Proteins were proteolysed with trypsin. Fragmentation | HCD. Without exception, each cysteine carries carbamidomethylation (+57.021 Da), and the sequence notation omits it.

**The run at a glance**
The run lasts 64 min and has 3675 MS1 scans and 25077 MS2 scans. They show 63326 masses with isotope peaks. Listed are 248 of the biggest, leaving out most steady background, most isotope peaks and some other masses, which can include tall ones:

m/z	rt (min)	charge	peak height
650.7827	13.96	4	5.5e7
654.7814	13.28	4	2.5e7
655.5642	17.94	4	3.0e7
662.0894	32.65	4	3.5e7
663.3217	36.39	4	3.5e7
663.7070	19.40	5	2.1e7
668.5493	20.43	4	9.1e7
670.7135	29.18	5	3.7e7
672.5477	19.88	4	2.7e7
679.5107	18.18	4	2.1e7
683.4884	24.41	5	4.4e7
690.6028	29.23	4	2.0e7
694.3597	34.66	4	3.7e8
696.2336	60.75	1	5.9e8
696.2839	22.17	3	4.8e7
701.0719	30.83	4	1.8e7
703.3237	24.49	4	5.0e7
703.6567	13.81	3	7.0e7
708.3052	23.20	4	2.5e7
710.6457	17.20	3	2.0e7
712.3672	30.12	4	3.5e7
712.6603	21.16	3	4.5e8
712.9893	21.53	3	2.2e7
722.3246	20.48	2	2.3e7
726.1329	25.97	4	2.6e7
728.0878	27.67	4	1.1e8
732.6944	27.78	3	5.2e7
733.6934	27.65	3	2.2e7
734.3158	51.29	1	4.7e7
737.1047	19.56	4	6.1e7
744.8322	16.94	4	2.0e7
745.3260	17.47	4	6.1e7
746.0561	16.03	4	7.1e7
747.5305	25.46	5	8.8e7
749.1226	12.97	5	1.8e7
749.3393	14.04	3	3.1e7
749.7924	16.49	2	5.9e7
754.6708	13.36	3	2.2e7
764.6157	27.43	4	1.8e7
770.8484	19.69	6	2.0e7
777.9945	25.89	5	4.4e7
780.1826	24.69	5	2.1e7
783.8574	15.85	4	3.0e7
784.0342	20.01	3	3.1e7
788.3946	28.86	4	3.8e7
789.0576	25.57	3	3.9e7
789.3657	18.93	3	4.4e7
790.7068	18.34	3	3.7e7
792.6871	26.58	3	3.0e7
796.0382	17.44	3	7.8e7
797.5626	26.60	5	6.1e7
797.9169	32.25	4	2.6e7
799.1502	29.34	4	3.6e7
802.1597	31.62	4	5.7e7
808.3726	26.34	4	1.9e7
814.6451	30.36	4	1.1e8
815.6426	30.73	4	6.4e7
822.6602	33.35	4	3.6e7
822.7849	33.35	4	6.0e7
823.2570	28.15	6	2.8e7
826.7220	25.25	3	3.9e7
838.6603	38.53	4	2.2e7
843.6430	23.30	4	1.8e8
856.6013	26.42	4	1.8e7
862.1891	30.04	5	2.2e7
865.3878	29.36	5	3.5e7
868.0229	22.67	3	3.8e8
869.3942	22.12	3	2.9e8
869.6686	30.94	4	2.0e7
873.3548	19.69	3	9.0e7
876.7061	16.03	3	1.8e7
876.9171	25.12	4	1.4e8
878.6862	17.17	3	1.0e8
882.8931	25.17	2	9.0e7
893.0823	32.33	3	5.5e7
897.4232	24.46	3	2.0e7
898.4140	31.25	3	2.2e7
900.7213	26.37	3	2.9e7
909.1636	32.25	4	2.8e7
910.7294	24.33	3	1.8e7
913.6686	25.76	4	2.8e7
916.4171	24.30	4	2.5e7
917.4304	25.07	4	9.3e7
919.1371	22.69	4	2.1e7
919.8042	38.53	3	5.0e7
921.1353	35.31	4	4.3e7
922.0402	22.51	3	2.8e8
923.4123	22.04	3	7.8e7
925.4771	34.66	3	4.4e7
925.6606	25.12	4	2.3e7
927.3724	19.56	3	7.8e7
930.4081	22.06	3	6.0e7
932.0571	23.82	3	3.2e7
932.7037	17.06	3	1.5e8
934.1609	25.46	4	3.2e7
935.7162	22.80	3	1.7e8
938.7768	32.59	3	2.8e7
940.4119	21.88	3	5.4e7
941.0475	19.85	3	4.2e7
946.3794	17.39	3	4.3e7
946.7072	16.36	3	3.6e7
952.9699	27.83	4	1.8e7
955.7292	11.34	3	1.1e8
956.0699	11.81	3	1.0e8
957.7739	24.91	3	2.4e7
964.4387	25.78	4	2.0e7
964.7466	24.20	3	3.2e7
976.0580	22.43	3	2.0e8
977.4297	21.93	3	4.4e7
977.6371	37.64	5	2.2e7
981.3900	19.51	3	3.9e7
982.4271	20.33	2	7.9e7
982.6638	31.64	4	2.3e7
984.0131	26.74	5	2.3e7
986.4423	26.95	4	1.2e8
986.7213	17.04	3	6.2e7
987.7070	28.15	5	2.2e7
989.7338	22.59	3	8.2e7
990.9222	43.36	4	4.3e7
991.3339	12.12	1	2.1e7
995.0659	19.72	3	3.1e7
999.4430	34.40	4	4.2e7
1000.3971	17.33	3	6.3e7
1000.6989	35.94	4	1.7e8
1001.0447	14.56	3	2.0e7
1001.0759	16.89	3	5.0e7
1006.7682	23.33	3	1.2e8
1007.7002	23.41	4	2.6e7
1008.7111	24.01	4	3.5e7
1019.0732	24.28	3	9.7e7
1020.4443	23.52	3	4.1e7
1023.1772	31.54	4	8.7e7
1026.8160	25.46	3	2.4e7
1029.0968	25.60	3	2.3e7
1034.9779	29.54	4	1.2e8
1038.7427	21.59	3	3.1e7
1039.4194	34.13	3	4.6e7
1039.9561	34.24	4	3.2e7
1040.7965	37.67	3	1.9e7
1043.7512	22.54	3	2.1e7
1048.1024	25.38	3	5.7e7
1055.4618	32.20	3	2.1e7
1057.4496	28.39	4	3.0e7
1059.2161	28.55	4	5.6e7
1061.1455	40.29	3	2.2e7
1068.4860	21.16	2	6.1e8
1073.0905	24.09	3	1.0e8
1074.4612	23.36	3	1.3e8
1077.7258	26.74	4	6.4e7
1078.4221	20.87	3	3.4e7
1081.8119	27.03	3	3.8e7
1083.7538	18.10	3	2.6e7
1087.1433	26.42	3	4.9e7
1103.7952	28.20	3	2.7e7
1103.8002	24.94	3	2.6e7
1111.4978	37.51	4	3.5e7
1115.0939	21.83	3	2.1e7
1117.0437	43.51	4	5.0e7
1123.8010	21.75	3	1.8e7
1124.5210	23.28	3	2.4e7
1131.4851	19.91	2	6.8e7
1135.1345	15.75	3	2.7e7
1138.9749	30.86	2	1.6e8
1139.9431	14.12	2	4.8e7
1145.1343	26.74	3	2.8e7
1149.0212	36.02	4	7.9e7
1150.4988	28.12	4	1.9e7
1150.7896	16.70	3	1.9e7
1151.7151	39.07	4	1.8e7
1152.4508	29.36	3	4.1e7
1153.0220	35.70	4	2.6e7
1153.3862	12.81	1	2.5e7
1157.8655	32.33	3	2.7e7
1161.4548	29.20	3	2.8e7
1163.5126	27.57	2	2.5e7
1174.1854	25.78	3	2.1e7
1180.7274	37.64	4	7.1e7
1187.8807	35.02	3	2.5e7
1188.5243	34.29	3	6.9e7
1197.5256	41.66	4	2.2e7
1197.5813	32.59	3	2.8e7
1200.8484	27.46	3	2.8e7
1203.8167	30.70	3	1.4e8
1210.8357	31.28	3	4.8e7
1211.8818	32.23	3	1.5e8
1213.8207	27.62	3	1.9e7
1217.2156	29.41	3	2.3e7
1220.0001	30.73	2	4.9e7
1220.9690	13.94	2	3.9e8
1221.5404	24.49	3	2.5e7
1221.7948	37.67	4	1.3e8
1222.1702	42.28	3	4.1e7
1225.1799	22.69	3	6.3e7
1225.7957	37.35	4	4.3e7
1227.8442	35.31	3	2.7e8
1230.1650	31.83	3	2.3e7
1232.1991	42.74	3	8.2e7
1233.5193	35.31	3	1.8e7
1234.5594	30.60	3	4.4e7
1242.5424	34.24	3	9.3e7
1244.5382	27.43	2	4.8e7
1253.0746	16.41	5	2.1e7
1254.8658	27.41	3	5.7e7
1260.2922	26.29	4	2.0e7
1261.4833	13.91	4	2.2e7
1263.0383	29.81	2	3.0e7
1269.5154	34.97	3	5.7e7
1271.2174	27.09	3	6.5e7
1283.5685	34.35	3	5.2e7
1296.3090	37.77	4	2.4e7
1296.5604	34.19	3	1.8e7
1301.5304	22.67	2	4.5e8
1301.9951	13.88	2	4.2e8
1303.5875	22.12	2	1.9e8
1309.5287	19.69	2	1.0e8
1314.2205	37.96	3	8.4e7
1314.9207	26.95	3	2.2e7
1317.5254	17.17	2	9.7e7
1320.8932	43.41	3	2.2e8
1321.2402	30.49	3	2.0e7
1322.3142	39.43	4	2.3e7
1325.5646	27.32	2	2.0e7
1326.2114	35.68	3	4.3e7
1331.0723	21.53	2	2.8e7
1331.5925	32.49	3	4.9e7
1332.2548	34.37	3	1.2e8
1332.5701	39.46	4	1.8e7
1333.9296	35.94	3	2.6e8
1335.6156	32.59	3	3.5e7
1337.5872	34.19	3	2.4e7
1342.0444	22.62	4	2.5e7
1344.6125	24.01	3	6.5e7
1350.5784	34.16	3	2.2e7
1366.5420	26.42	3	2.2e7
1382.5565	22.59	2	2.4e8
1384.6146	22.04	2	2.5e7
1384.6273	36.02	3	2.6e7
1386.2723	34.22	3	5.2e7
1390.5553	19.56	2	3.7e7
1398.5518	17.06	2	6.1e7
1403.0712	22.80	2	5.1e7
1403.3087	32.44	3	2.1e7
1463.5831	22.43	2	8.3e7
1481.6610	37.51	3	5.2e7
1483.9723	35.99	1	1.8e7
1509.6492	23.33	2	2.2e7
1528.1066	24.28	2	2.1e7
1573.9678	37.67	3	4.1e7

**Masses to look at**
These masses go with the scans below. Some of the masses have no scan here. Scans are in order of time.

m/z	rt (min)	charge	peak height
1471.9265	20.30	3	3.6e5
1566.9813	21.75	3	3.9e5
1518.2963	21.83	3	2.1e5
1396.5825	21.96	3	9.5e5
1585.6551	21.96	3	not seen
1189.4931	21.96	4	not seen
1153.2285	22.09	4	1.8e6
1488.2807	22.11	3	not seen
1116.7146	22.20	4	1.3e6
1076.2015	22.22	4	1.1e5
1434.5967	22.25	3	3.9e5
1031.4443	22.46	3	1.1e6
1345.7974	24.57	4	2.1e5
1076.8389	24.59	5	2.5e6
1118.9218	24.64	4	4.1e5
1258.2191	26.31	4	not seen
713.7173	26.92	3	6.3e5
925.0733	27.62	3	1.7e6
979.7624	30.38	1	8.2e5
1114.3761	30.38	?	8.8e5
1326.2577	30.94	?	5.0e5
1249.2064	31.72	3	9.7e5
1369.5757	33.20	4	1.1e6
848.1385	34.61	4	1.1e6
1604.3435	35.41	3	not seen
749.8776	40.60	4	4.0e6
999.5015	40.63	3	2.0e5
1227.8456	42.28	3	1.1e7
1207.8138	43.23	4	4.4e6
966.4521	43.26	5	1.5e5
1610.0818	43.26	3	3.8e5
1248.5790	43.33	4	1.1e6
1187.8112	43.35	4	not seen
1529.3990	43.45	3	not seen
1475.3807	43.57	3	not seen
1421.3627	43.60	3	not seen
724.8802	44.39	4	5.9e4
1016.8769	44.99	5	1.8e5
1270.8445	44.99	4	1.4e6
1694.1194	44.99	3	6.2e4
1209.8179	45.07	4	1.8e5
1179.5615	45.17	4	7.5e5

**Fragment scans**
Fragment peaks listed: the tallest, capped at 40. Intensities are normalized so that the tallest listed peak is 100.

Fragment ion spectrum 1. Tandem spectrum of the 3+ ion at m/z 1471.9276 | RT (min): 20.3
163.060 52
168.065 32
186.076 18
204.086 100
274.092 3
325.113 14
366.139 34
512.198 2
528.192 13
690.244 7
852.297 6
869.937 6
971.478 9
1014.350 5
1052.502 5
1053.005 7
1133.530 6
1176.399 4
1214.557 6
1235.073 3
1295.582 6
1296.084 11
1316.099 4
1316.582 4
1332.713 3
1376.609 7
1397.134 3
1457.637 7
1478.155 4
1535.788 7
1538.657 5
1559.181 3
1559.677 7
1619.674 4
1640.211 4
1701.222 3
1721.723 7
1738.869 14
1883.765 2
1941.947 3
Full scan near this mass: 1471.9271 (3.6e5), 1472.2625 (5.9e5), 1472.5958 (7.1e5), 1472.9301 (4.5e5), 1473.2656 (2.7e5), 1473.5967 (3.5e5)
Ranking: no reliable match

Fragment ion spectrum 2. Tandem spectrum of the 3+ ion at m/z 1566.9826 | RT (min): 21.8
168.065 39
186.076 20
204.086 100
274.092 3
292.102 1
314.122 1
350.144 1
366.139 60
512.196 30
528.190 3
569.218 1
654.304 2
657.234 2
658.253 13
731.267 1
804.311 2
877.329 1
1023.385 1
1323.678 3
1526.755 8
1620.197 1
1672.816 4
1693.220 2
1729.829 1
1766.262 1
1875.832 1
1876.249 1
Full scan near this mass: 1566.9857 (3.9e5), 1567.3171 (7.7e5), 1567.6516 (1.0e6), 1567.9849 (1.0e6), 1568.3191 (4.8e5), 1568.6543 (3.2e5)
Ranking: not identified

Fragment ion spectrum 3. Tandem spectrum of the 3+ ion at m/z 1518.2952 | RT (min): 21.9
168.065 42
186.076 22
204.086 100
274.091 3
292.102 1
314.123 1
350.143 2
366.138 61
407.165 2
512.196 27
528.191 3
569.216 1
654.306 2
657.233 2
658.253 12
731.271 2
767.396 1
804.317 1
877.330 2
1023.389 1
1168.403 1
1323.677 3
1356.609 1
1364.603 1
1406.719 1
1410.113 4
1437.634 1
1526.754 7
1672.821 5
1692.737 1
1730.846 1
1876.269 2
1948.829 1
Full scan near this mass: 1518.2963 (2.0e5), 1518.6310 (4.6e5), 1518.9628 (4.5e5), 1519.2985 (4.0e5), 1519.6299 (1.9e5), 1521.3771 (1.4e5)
Ranking:
- IVNETLYENTK carrying about 3227 Da of N-glycan of unsettled composition, taking the precursor as the M+2 isotope peak (confidence 0.90)
Fragment annotation:
* 204.086 = ox HexNAc
* 366.138 = ox HexHexNAc
* 168.065 = ox HexNAc-2H2O
* 512.196 = ox HexHexNAcFuc
* 186.076 = ox HexNAc-H2O
* 1526.754 = Y1
* 1672.821 = Y1+Fuc
* 274.091 = ox NeuAc-H2O
* 1323.677 = Y0
* 528.191 = ox Hex2HexNAc
* 654.306 = y5
* 657.233 = ox HexHexNAcNeuAc
* 292.102 = ox NeuAc
* 767.396 = y6

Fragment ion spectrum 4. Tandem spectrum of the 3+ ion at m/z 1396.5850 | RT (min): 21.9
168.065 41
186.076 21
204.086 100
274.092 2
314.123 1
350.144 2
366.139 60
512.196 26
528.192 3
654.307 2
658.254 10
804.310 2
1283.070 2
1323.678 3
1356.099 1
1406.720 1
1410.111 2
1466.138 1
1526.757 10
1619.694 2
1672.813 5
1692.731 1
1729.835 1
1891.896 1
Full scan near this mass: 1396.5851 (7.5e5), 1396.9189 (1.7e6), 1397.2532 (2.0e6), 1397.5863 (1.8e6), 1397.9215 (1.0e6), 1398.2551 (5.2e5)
Ranking: none found

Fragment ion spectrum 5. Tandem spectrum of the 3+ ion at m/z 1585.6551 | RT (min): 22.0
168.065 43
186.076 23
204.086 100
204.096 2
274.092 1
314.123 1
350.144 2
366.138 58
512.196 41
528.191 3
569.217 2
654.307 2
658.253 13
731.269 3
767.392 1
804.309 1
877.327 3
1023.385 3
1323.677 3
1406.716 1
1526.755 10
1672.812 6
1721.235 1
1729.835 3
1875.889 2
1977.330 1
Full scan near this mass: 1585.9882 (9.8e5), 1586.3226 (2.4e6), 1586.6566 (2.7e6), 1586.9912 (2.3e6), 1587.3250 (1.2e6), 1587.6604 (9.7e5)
Ranking:
- IVNETLYENTK, glycosylated (about 3430 Da of glycan, composition uncertain), taking the precursor as the M+1 isotope peak (confidence 0.90)
Fragment annotation:
* 204.086 = ox HexNAc
* 366.138 = ox HexHexNAc
* 168.065 = ox HexNAc-2H2O
* 512.196 = ox HexHexNAcFuc
* 186.076 = ox HexNAc-H2O
* 1526.755 = Y1
* 1672.812 = Y1+Fuc
* 1323.677 = Y0
* 1729.835 = Y2
* 528.191 = ox Hex2HexNAc
* 1875.889 = Y2+Fuc
* 654.307 = y5
* 274.092 = ox NeuAc-H2O
* 767.392 = y6

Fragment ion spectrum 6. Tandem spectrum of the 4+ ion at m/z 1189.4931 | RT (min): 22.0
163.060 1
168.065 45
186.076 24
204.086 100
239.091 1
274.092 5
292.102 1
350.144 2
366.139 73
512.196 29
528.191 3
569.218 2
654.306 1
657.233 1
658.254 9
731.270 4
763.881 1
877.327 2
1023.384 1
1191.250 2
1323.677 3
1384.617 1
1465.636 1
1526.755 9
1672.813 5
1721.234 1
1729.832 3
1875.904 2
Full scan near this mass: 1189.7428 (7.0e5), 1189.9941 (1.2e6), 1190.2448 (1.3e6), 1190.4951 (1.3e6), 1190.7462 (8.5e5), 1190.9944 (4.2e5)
Ranking: unidentified

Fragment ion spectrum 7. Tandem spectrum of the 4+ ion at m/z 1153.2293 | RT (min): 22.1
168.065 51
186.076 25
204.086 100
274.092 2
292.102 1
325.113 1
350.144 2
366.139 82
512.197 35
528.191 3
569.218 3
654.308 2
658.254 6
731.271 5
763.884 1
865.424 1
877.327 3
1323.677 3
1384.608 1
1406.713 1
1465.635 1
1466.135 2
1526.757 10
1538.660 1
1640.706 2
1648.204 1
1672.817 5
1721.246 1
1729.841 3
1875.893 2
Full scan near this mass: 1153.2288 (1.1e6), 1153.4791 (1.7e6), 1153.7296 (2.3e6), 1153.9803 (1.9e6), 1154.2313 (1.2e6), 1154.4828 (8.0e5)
Ranking: not identified

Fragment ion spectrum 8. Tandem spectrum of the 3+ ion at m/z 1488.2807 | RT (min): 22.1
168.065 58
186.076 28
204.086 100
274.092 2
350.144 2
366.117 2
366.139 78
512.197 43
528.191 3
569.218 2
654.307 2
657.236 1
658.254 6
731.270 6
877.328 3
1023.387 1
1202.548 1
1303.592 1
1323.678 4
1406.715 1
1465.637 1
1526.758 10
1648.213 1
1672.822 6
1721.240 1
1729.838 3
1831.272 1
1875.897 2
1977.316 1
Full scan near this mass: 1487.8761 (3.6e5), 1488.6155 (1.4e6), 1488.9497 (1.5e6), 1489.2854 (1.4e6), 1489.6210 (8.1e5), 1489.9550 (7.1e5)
Ranking: not identified

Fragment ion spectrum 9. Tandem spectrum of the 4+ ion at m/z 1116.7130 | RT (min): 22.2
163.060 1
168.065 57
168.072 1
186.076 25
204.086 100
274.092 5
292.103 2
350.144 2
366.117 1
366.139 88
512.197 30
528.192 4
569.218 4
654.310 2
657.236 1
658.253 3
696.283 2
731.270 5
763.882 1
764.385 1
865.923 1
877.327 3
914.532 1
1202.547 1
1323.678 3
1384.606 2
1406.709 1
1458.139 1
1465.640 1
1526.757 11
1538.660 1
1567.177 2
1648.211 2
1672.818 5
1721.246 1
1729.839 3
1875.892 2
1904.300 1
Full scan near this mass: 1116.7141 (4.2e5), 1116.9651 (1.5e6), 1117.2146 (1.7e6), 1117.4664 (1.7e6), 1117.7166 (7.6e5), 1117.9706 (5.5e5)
Ranking: none found

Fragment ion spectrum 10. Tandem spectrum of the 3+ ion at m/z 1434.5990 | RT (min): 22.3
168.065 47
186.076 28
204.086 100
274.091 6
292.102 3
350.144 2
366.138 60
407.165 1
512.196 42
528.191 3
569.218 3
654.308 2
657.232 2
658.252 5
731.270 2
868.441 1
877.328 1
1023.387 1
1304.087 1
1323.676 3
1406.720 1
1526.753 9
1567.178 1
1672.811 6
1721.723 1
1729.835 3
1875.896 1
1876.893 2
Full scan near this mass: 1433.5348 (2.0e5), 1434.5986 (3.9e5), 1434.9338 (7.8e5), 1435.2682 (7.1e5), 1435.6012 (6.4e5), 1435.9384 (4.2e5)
Ranking:
- IVNETLYENTK plus an N-glycan near 2977 Da; its composition is open, taking the precursor as the M+1 isotope peak (confidence 0.90)
Fragment annotation:
* 204.086 = ox HexNAc
* 366.138 = ox HexHexNAc
* 168.065 = ox HexNAc-2H2O
* 512.196 = ox HexHexNAcFuc
* 186.076 = ox HexNAc-H2O
* 1526.753 = Y1
* 274.091 = ox NeuAc-H2O
* 1672.811 = Y1+Fuc
* 1729.835 = Y2
* 1323.676 = Y0
* 528.191 = ox Hex2HexNAc
* 292.102 = ox NeuAc
* 657.232 = ox HexHexNAcNeuAc
* 1876.893 = Y2+Fuc M+1
* 654.308 = y5
* 1875.896 = Y2+Fuc
* 868.441 = y7

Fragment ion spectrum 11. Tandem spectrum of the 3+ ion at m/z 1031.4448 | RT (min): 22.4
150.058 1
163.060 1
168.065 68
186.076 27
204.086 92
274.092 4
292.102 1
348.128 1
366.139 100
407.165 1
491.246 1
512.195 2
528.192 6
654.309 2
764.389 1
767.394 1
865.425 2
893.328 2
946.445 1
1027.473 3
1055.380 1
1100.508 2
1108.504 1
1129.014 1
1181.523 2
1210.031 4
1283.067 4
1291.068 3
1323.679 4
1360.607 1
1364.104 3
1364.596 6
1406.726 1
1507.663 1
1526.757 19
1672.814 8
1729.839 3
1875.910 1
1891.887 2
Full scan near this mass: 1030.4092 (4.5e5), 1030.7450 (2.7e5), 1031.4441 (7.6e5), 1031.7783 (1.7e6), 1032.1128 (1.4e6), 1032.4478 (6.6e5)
Ranking:
- IVNETLYENTK, glycosylated (about 1769 Da of glycan, composition uncertain) (confidence 0.90)
Fragment annotation:
* 366.139 = ox HexHexNAc
* 204.086 = ox HexNAc
* 168.065 = ox HexNAc-2H2O
* 186.076 = ox HexNAc-H2O
* 1526.757 = Y1
* 1672.814 = Y1+Fuc
* 528.192 = ox Hex2HexNAc
* 1323.679 = Y0
* 1027.473 = Y4(2+)
* 1729.839 = Y2
* 512.195 = ox HexHexNAcFuc
* 1891.887 = Y3
* 654.309 = y5
* 865.425 = Y2(2+)
* 1108.504 = Y5(2+)
* 1875.910 = Y2+Fuc
* 946.445 = Y3(2+)
* 767.394 = y6
* 491.246 = y4

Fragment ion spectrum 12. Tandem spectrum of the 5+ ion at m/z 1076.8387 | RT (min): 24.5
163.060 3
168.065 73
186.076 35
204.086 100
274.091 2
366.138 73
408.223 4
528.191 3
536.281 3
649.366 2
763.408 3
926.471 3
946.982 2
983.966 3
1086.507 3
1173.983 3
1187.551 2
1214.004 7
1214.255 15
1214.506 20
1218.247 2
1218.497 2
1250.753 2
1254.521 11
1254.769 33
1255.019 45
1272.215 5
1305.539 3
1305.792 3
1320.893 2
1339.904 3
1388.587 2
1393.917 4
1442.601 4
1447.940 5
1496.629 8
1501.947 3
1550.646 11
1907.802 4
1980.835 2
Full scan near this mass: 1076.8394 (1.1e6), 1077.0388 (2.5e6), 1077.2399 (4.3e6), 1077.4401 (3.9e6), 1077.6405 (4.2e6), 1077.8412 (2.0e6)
Ranking:
- SCQDINECEHRNHTCNLQQTCYNLQGGFK + an N-glycan of composition HexNAc4Hex5Fuc1 (+1768.640 Da) (site open) (confidence 0.90)
Fragment annotation:
* 204.086 = ox HexNAc
* 366.138 = ox HexHexNAc
* 168.065 = ox HexNAc-2H2O
* 186.076 = ox HexNAc-H2O
* 1254.521 = b20-H2O(2+)
* 1447.940 = Y4(3+)
* 1272.215 = Y1(3+)
* 1393.917 = Y3(3+)
* 1907.802 = Y1(2+)
* 408.223 = y4
* 528.191 = ox Hex2HexNAc
* 1339.904 = Y2(3+)
* 926.471 = y8
* 763.408 = y7
* 536.281 = y5
* 1086.507 = y9
* 1501.947 = Y5(3+)
* 1388.587 = Y2+Fuc(3+)
* 1320.893 = Y1+Fuc(3+)
* 1187.551 = y10
* 649.366 = y6
* 1980.835 = Y1+Fuc(2+)

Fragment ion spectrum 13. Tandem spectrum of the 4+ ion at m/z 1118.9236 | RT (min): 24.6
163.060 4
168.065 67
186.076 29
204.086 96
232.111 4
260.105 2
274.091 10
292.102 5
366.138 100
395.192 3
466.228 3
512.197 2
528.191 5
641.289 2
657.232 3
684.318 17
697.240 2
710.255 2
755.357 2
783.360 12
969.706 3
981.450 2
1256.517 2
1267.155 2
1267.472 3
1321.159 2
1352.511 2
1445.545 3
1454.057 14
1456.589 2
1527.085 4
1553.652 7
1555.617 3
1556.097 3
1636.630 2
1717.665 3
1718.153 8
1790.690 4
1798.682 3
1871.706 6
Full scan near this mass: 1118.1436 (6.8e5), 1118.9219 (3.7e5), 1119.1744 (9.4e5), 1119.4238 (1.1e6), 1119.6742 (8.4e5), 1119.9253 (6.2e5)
Ranking: unassigned

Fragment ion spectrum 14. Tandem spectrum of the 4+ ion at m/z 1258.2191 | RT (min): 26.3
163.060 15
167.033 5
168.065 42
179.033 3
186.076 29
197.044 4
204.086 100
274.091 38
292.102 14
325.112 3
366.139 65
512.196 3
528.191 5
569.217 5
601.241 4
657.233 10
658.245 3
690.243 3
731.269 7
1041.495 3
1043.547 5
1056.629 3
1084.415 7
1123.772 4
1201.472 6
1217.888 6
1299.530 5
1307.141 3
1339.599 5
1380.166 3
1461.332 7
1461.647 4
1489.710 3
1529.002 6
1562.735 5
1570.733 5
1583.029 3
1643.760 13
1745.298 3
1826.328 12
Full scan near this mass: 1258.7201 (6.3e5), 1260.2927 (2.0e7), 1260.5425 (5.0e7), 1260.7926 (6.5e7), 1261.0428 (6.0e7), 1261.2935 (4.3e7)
Ranking: unassigned

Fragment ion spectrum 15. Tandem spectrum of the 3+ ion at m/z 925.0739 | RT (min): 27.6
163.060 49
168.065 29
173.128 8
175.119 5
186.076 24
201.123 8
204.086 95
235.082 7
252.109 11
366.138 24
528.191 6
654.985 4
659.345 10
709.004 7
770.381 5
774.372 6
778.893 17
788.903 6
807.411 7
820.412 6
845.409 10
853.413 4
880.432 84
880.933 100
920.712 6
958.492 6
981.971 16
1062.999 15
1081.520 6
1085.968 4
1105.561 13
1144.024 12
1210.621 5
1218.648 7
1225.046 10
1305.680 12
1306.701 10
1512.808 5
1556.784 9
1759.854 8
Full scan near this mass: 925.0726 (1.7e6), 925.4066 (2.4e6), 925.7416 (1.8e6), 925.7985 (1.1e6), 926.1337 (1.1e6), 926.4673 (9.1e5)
Ranking:
- NHSIFLADINQER carrying about 1216 Da of N-glycan of unsettled composition (confidence 0.90)
Fragment annotation:
* 204.086 = ox HexNAc
* 880.432 = b8-H2O
* 168.065 = ox HexNAc-2H2O
* 366.138 = ox HexHexNAc
* 186.076 = ox HexNAc-H2O
* 778.893 = Y0(2+)
* 981.971 = Y2(2+)
* 1062.999 = Y3(2+)
* 1105.561 = y9
* 1305.680 = y11
* 1144.024 = Y4(2+)
* 252.109 = b2
* 845.409 = y7
* 659.345 = y5
* 1225.046 = Y5(2+)
* 1556.784 = Y0
* 1759.854 = Y1
* 173.128 = internal SI-CO
* 201.123 = internal SI
* 709.004 = Y3(3+)
* 235.082 = b2-NH3
* 1218.648 = y10
* 958.492 = y8
* 528.191 = ox Hex2HexNAc
* 774.372 = y6
* 175.119 = y1
* 654.985 = Y2(3+)

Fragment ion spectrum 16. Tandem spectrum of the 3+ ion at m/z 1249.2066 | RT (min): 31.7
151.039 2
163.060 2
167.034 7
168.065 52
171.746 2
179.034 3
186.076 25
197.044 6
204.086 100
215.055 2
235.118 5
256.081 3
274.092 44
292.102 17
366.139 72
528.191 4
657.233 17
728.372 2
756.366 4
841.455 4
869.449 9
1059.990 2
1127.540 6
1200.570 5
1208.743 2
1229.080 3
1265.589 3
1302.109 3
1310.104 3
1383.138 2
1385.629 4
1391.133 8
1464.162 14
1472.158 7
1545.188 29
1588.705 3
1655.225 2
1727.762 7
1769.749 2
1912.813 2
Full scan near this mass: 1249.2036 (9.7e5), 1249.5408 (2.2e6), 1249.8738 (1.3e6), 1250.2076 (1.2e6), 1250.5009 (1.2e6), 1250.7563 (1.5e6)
Ranking: not identified

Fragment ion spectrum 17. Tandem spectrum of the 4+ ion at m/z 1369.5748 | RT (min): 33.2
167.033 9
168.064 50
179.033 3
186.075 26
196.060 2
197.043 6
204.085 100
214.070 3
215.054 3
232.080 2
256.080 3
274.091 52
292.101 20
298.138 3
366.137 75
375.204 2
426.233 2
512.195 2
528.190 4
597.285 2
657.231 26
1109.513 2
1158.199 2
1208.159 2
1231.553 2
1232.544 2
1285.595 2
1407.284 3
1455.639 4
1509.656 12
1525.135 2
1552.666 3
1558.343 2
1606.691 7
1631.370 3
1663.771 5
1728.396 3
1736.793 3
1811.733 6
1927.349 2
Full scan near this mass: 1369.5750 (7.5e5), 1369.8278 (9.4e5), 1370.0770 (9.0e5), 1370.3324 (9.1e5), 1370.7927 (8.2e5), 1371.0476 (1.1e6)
Ranking: unidentified

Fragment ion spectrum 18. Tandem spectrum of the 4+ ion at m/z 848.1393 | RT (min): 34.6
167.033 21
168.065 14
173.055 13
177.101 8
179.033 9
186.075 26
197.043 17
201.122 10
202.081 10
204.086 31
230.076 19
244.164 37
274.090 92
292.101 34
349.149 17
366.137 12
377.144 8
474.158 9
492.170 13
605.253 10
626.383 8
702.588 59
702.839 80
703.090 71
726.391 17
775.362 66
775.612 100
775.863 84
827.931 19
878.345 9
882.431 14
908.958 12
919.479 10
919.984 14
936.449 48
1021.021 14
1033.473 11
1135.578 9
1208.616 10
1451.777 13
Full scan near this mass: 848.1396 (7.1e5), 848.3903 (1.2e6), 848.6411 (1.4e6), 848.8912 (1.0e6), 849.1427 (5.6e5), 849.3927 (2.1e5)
Ranking: no reliable match

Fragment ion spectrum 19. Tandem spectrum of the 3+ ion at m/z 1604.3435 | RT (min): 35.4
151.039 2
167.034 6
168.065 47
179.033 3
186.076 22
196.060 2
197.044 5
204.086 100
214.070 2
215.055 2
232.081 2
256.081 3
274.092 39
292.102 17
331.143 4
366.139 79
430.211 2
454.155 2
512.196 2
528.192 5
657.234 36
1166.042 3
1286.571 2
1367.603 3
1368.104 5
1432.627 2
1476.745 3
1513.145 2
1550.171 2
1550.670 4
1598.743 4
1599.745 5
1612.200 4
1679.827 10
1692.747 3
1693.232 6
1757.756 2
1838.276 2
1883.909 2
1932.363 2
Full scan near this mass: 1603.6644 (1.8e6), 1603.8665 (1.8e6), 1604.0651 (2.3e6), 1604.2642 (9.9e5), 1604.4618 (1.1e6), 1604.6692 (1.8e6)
Ranking: no confident match

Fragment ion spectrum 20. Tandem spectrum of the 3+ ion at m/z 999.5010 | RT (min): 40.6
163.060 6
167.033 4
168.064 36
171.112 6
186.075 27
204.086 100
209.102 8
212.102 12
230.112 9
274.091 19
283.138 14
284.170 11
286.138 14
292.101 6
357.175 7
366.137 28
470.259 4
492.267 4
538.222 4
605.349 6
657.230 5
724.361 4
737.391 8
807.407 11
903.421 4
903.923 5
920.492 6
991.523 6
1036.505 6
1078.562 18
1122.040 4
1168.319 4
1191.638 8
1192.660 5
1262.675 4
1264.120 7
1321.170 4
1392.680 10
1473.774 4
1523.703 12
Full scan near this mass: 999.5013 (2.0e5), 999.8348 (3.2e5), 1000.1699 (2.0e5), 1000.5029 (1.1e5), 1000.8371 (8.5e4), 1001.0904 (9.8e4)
Ranking:
- VADALTNAVAHVDDMPNALSALSDLHAHK (confidence 0.99)
Fragment annotation:
* 1078.562 = y10
* 286.138 = b3
* 283.138 = internal PNA
* 1523.703 = b15
* 284.170 = y2
* 807.407 = y7
* 1392.680 = b14
* 1191.638 = y11
* 737.391 = y14(2+)
* 357.175 = b4
* 1264.120 = y24(2+)
* 920.492 = y8
* 171.112 = b2
* 605.349 = y5
* 991.523 = y9
* 903.923 = b18(2+) M+1
* 470.259 = b5
* 492.267 = y4
* 903.421 = b18(2+)
* 1473.774 = y14
* 1262.675 = y12

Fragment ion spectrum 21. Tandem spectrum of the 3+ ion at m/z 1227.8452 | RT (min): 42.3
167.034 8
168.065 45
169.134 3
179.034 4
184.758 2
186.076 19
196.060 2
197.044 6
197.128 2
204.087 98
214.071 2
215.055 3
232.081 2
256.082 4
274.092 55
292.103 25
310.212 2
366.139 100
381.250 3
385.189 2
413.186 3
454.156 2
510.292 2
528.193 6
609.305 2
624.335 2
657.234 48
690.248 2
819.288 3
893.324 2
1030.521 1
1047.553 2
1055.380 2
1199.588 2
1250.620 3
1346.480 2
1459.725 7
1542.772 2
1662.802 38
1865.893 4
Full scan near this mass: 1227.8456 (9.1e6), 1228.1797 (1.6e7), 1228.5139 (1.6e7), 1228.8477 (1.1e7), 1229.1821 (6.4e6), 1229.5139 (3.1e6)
Ranking: no confident match

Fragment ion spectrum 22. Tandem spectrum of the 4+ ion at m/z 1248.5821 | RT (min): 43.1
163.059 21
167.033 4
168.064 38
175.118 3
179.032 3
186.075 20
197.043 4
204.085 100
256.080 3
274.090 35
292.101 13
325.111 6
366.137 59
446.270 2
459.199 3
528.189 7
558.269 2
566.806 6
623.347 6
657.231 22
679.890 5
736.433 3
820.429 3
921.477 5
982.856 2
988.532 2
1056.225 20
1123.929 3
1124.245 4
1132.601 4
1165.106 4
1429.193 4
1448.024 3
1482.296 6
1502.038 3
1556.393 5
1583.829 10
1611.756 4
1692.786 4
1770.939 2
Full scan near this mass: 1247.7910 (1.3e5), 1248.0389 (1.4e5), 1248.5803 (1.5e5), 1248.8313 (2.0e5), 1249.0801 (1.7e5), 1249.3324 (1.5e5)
Ranking:
- LSLHRPALEDLLLGSEANLTCTLTGLR plus an N-glycan near 2028 Da; its composition is open (confidence 0.90)
Fragment annotation:
* 204.085 = ox HexNAc
* 366.137 = ox HexHexNAc
* 168.064 = ox HexNAc-2H2O
* 274.090 = ox NeuAc-H2O
* 657.231 = ox HexHexNAcNeuAc
* 186.075 = ox HexNAc-H2O
* 1056.225 = Y1(3+)
* 292.101 = ox NeuAc
* 1583.829 = Y1(2+)
* 528.189 = ox Hex2HexNAc
* 1482.296 = Y0(2+)
* 623.347 = b11(2+)
* 566.806 = b10(2+)
* 679.890 = b12(2+)
* 921.477 = y8
* 1132.601 = b10
* 175.118 = y1
* 736.433 = b13(2+)
* 820.429 = y7
* 446.270 = y4
* 988.532 = Y0(3+)

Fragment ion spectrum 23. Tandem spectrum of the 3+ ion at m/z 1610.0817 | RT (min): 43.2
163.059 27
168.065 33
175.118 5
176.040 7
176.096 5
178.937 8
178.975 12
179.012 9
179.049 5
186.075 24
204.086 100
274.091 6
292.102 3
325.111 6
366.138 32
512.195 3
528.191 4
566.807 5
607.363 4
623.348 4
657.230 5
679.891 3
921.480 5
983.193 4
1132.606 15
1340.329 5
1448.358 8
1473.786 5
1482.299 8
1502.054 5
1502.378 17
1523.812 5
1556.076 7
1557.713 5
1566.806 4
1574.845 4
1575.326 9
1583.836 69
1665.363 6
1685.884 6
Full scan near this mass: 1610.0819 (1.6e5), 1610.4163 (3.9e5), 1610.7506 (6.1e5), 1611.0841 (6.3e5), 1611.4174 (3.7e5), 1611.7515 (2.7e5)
Ranking:
- LSLHRPALEDLLLGSEANLTCTLTGLR with an N-glycan of about 1865 Da, composition not settled (confidence 0.90)
Fragment annotation:
* 204.086 = ox HexNAc
* 1583.836 = Y1(2+)
* 168.065 = ox HexNAc-2H2O
* 366.138 = ox HexHexNAc
* 186.075 = ox HexNAc-H2O
* 1132.606 = b10
* 1482.299 = Y0(2+)
* 175.118 = y1
* 921.480 = y8
* 566.807 = b10(2+)
* 623.348 = b11(2+)
* 607.363 = b5
* 528.191 = ox Hex2HexNAc
* 679.891 = b12(2+)

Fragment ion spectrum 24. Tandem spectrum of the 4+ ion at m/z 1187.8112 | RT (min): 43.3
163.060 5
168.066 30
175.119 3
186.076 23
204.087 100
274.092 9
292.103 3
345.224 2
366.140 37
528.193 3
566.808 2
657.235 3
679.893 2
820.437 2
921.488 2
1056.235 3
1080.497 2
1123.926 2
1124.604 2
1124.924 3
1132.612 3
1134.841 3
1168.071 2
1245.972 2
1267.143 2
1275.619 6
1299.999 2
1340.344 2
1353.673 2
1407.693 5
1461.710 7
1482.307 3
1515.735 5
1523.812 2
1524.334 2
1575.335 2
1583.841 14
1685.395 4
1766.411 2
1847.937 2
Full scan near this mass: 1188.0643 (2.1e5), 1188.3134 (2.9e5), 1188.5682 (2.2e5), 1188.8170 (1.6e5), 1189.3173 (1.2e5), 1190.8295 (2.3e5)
Ranking:
- LSLHRPALEDLLLGSEANLTCTLTGLR carrying about 1785 Da of N-glycan of unsettled composition (confidence 0.90)
Fragment annotation:
* 204.087 = ox HexNAc
* 366.140 = ox HexHexNAc
* 168.066 = ox HexNAc-2H2O
* 186.076 = ox HexNAc-H2O
* 1583.841 = Y1(2+)
* 1685.395 = Y2(2+)
* 1482.307 = Y0(2+)
* 1132.612 = b10
* 528.193 = ox Hex2HexNAc
* 1056.235 = Y1(3+)
* 175.119 = y1
* 921.488 = y8
* 820.437 = y7
* 1123.926 = Y2(3+)
* 566.808 = b10(2+)
* 679.893 = b12(2+)
* 345.224 = y3
* 1766.411 = Y3(2+)

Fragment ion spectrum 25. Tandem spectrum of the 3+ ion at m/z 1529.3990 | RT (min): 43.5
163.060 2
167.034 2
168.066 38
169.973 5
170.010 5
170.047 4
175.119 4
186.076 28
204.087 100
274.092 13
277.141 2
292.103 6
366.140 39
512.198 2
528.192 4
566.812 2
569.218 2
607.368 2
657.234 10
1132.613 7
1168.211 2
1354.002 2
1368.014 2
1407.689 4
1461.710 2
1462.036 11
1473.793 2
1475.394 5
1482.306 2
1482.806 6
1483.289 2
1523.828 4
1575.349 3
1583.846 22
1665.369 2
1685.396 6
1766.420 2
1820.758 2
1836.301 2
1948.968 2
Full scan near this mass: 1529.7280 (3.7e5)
Ranking: unidentified

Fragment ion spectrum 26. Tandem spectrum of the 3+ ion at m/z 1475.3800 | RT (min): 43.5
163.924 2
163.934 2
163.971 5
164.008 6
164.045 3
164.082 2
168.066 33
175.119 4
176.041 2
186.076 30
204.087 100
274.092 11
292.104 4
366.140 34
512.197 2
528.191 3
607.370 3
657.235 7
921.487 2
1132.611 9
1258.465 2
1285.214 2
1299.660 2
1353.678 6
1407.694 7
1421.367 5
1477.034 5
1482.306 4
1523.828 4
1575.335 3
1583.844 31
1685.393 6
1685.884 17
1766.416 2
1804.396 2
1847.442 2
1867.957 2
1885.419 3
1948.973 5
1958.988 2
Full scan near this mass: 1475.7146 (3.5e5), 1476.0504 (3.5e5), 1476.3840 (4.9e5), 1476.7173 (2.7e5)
Ranking: unknown

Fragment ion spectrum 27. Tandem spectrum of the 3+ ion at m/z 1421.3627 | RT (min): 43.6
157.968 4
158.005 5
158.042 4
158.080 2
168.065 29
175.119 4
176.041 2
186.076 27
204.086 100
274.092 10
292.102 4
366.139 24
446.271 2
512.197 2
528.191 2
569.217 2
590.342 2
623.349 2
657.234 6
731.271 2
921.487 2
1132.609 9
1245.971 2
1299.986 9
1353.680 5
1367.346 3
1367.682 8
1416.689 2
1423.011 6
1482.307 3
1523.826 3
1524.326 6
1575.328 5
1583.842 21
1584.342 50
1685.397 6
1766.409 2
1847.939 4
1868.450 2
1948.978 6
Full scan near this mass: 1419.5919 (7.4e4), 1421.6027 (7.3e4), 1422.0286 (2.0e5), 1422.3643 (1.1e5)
Ranking: none found

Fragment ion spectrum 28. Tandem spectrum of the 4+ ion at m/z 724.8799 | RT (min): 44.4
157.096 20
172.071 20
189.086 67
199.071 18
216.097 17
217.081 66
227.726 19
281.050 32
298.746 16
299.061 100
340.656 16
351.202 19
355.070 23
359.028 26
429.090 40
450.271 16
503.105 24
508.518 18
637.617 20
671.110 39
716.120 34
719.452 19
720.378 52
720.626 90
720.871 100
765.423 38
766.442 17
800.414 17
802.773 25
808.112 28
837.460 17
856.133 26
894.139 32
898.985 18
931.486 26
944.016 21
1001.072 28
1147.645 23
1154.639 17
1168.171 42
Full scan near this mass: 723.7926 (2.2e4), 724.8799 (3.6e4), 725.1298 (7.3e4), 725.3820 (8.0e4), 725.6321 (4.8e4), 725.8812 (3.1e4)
Ranking:
- DTNGSQFFITTVKTAWLDGKHVVFGK (confidence 0.90)
Fragment annotation:
* 720.871 = precursor-NH3(4+) M+1
* 720.626 = precursor-NH3(4+)
* 189.086 = a2
* 217.081 = b2
* 720.378 = precursor-H2O(4+)
* 765.423 = y20(3+)
* 894.139 = y24(3+)
* 808.112 = y21(3+)
* 856.133 = y23(3+)
* 1147.645 = y20(2+)
* 944.016 = y17(2+)
* 351.202 = y3
* 199.071 = b2-H2O
* 450.271 = y4

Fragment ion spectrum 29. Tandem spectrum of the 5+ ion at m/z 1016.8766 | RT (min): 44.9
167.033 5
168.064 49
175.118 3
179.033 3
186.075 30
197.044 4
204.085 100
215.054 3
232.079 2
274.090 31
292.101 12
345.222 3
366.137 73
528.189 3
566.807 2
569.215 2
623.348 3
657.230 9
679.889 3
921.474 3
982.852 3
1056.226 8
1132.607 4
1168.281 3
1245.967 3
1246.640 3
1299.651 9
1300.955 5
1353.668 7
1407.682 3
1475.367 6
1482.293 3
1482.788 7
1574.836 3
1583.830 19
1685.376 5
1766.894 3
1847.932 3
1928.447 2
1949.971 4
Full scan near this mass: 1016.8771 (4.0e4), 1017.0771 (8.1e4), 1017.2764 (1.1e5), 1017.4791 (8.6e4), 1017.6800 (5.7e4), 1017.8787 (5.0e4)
Ranking:
- LSLHRPALEDLLLGSEAN(+2116.76)LTCTLTGLR (confidence 0.90)
Fragment annotation:
* 204.085 = ox HexNAc
* 366.137 = ox HexHexNAc
* 168.064 = ox HexNAc-2H2O
* 274.090 = ox NeuAc-H2O
* 186.075 = ox HexNAc-H2O
* 1583.830 = Y1(2+)
* 292.101 = ox NeuAc
* 657.230 = ox HexHexNAcNeuAc
* 1056.226 = Y1(3+)
* 1482.788 = Y0(2+) M+1
* 1685.376 = Y2(2+)
* 1132.607 = b10
* 528.189 = ox Hex2HexNAc
* 921.474 = y8
* 623.348 = b11(2+)
* 1482.293 = Y0(2+)
* 679.889 = b12(2+)
* 175.118 = y1
* 345.222 = y3
* 1928.447 = Y5(2+)
* 566.807 = b10(2+)

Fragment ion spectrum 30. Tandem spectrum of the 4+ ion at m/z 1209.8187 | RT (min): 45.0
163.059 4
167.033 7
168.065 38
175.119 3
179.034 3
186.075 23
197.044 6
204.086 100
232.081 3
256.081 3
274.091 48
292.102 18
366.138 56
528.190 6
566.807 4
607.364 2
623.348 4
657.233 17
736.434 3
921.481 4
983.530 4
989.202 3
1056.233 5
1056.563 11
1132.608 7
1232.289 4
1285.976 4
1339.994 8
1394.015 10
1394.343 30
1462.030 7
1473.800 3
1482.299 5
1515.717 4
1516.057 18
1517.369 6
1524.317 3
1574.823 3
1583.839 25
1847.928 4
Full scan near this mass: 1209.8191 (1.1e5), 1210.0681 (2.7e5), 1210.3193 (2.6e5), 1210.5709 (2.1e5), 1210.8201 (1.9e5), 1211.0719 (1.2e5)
Ranking:
- LSLHRPALEDLLLGSEAN(+1872.65)LTCTLTGLR (confidence 0.90)
Fragment annotation:
* 204.086 = ox HexNAc
* 366.138 = ox HexHexNAc
* 274.091 = ox NeuAc-H2O
* 168.065 = ox HexNAc-2H2O
* 1583.839 = Y1(2+)
* 186.075 = ox HexNAc-H2O
* 292.102 = ox NeuAc
* 657.233 = ox HexHexNAcNeuAc
* 1056.563 = Y1(3+) M+1
* 1132.608 = b10
* 528.190 = ox Hex2HexNAc
* 1056.233 = Y1(3+)
* 1482.299 = Y0(2+)
* 1285.976 = Y5(3+)
* 921.481 = y8
* 623.348 = b11(2+)
* 566.807 = b10(2+)
* 175.119 = y1
* 736.434 = b13(2+)
* 607.364 = b5

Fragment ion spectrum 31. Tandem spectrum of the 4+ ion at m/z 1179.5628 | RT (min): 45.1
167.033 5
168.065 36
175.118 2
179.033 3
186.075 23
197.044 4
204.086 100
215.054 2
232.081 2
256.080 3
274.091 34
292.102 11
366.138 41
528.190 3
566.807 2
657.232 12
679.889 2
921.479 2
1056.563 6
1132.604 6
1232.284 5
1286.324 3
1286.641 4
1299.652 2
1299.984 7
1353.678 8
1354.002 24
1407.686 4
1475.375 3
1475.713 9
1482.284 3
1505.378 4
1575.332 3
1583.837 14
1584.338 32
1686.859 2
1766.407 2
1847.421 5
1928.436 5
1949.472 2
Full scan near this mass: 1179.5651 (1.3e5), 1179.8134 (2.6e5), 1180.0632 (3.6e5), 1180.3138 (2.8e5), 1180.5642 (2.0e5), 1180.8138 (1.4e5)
Ranking: unassigned

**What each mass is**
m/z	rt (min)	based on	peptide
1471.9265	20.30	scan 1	no label
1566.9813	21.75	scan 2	no label
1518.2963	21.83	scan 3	IVNETLYENTK carrying about 3227 Da of N-glycan of unsettled composition, taking the precursor as the M+2 isotope peak
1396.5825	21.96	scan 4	no label
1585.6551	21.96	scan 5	IVNETLYENTK plus an N-glycan near 3430 Da; its composition is open, taking the precursor as the M+1 isotope peak
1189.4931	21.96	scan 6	no label
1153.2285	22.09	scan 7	no label
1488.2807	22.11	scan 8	no label
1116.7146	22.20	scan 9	no label
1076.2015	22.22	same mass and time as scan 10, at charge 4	IVNETLYENTK carrying about 2977 Da of N-glycan of unsettled composition, taking the precursor as the M+1 isotope peak
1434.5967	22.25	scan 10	IVNETLYENTK with an N-glycan of about 2977 Da, composition not settled, taking the precursor as the M+1 isotope peak
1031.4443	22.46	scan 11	IVNETLYENTK plus an N-glycan near 1769 Da; its composition is open
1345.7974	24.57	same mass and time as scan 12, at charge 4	SCQDINECEHRNHTCNLQQTCYNLQGGFK with an N-glycan of composition HexNAc4Hex5Fuc1 (+1768.640 Da); the site is not settled
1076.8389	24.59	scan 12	SCQDINECEHRNHTCNLQQTCYNLQGGFK, carrying an N-glycan of composition HexNAc4Hex5Fuc1 (+1768.640 Da) at an undetermined site
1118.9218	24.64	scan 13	no label
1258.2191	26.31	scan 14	no label
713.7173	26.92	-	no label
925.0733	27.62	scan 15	NHSIFLADINQER carrying about 1216 Da of N-glycan of unsettled composition
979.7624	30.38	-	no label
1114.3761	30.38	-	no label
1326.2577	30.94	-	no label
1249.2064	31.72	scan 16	no label
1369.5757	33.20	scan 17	no label
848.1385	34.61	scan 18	no label
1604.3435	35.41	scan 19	no label
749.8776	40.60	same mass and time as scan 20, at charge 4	VADALTNAVAHVDDMPNALSALSDLHAHK
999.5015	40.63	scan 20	VADALTNAVAHVDDMPNALSALSDLHAHK
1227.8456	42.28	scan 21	no label
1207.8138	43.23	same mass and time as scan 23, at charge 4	LSLHRPALEDLLLGSEANLTCTLTGLR with an N-glycan of about 1865 Da, composition not settled
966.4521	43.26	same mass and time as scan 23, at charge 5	LSLHRPALEDLLLGSEANLTCTLTGLR, glycosylated (about 1865 Da of glycan, composition uncertain)
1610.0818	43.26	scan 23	LSLHRPALEDLLLGSEANLTCTLTGLR with an N-glycan of about 1865 Da, composition not settled
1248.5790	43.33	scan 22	LSLHRPALEDLLLGSEANLTCTLTGLR plus an N-glycan near 2028 Da; its composition is open
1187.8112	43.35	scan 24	LSLHRPALEDLLLGSEANLTCTLTGLR with an N-glycan of about 1785 Da, composition not settled
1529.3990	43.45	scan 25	no label
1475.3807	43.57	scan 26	no label
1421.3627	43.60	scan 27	no label
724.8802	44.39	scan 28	DTNGSQFFITTVKTAWLDGKHVVFGK
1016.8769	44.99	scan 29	LSLHRPALEDLLLGSEAN(+2116.76)LTCTLTGLR
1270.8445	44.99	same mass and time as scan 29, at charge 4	LSLHRPALEDLLLGSEAN(+2116.76)LTCTLTGLR
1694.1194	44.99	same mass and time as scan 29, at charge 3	LSLHRPALEDLLLGSEAN(+2116.76)LTCTLTGLR
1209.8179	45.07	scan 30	LSLHRPALEDLLLGSEAN(+1872.65)LTCTLTGLR
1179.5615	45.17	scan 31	no label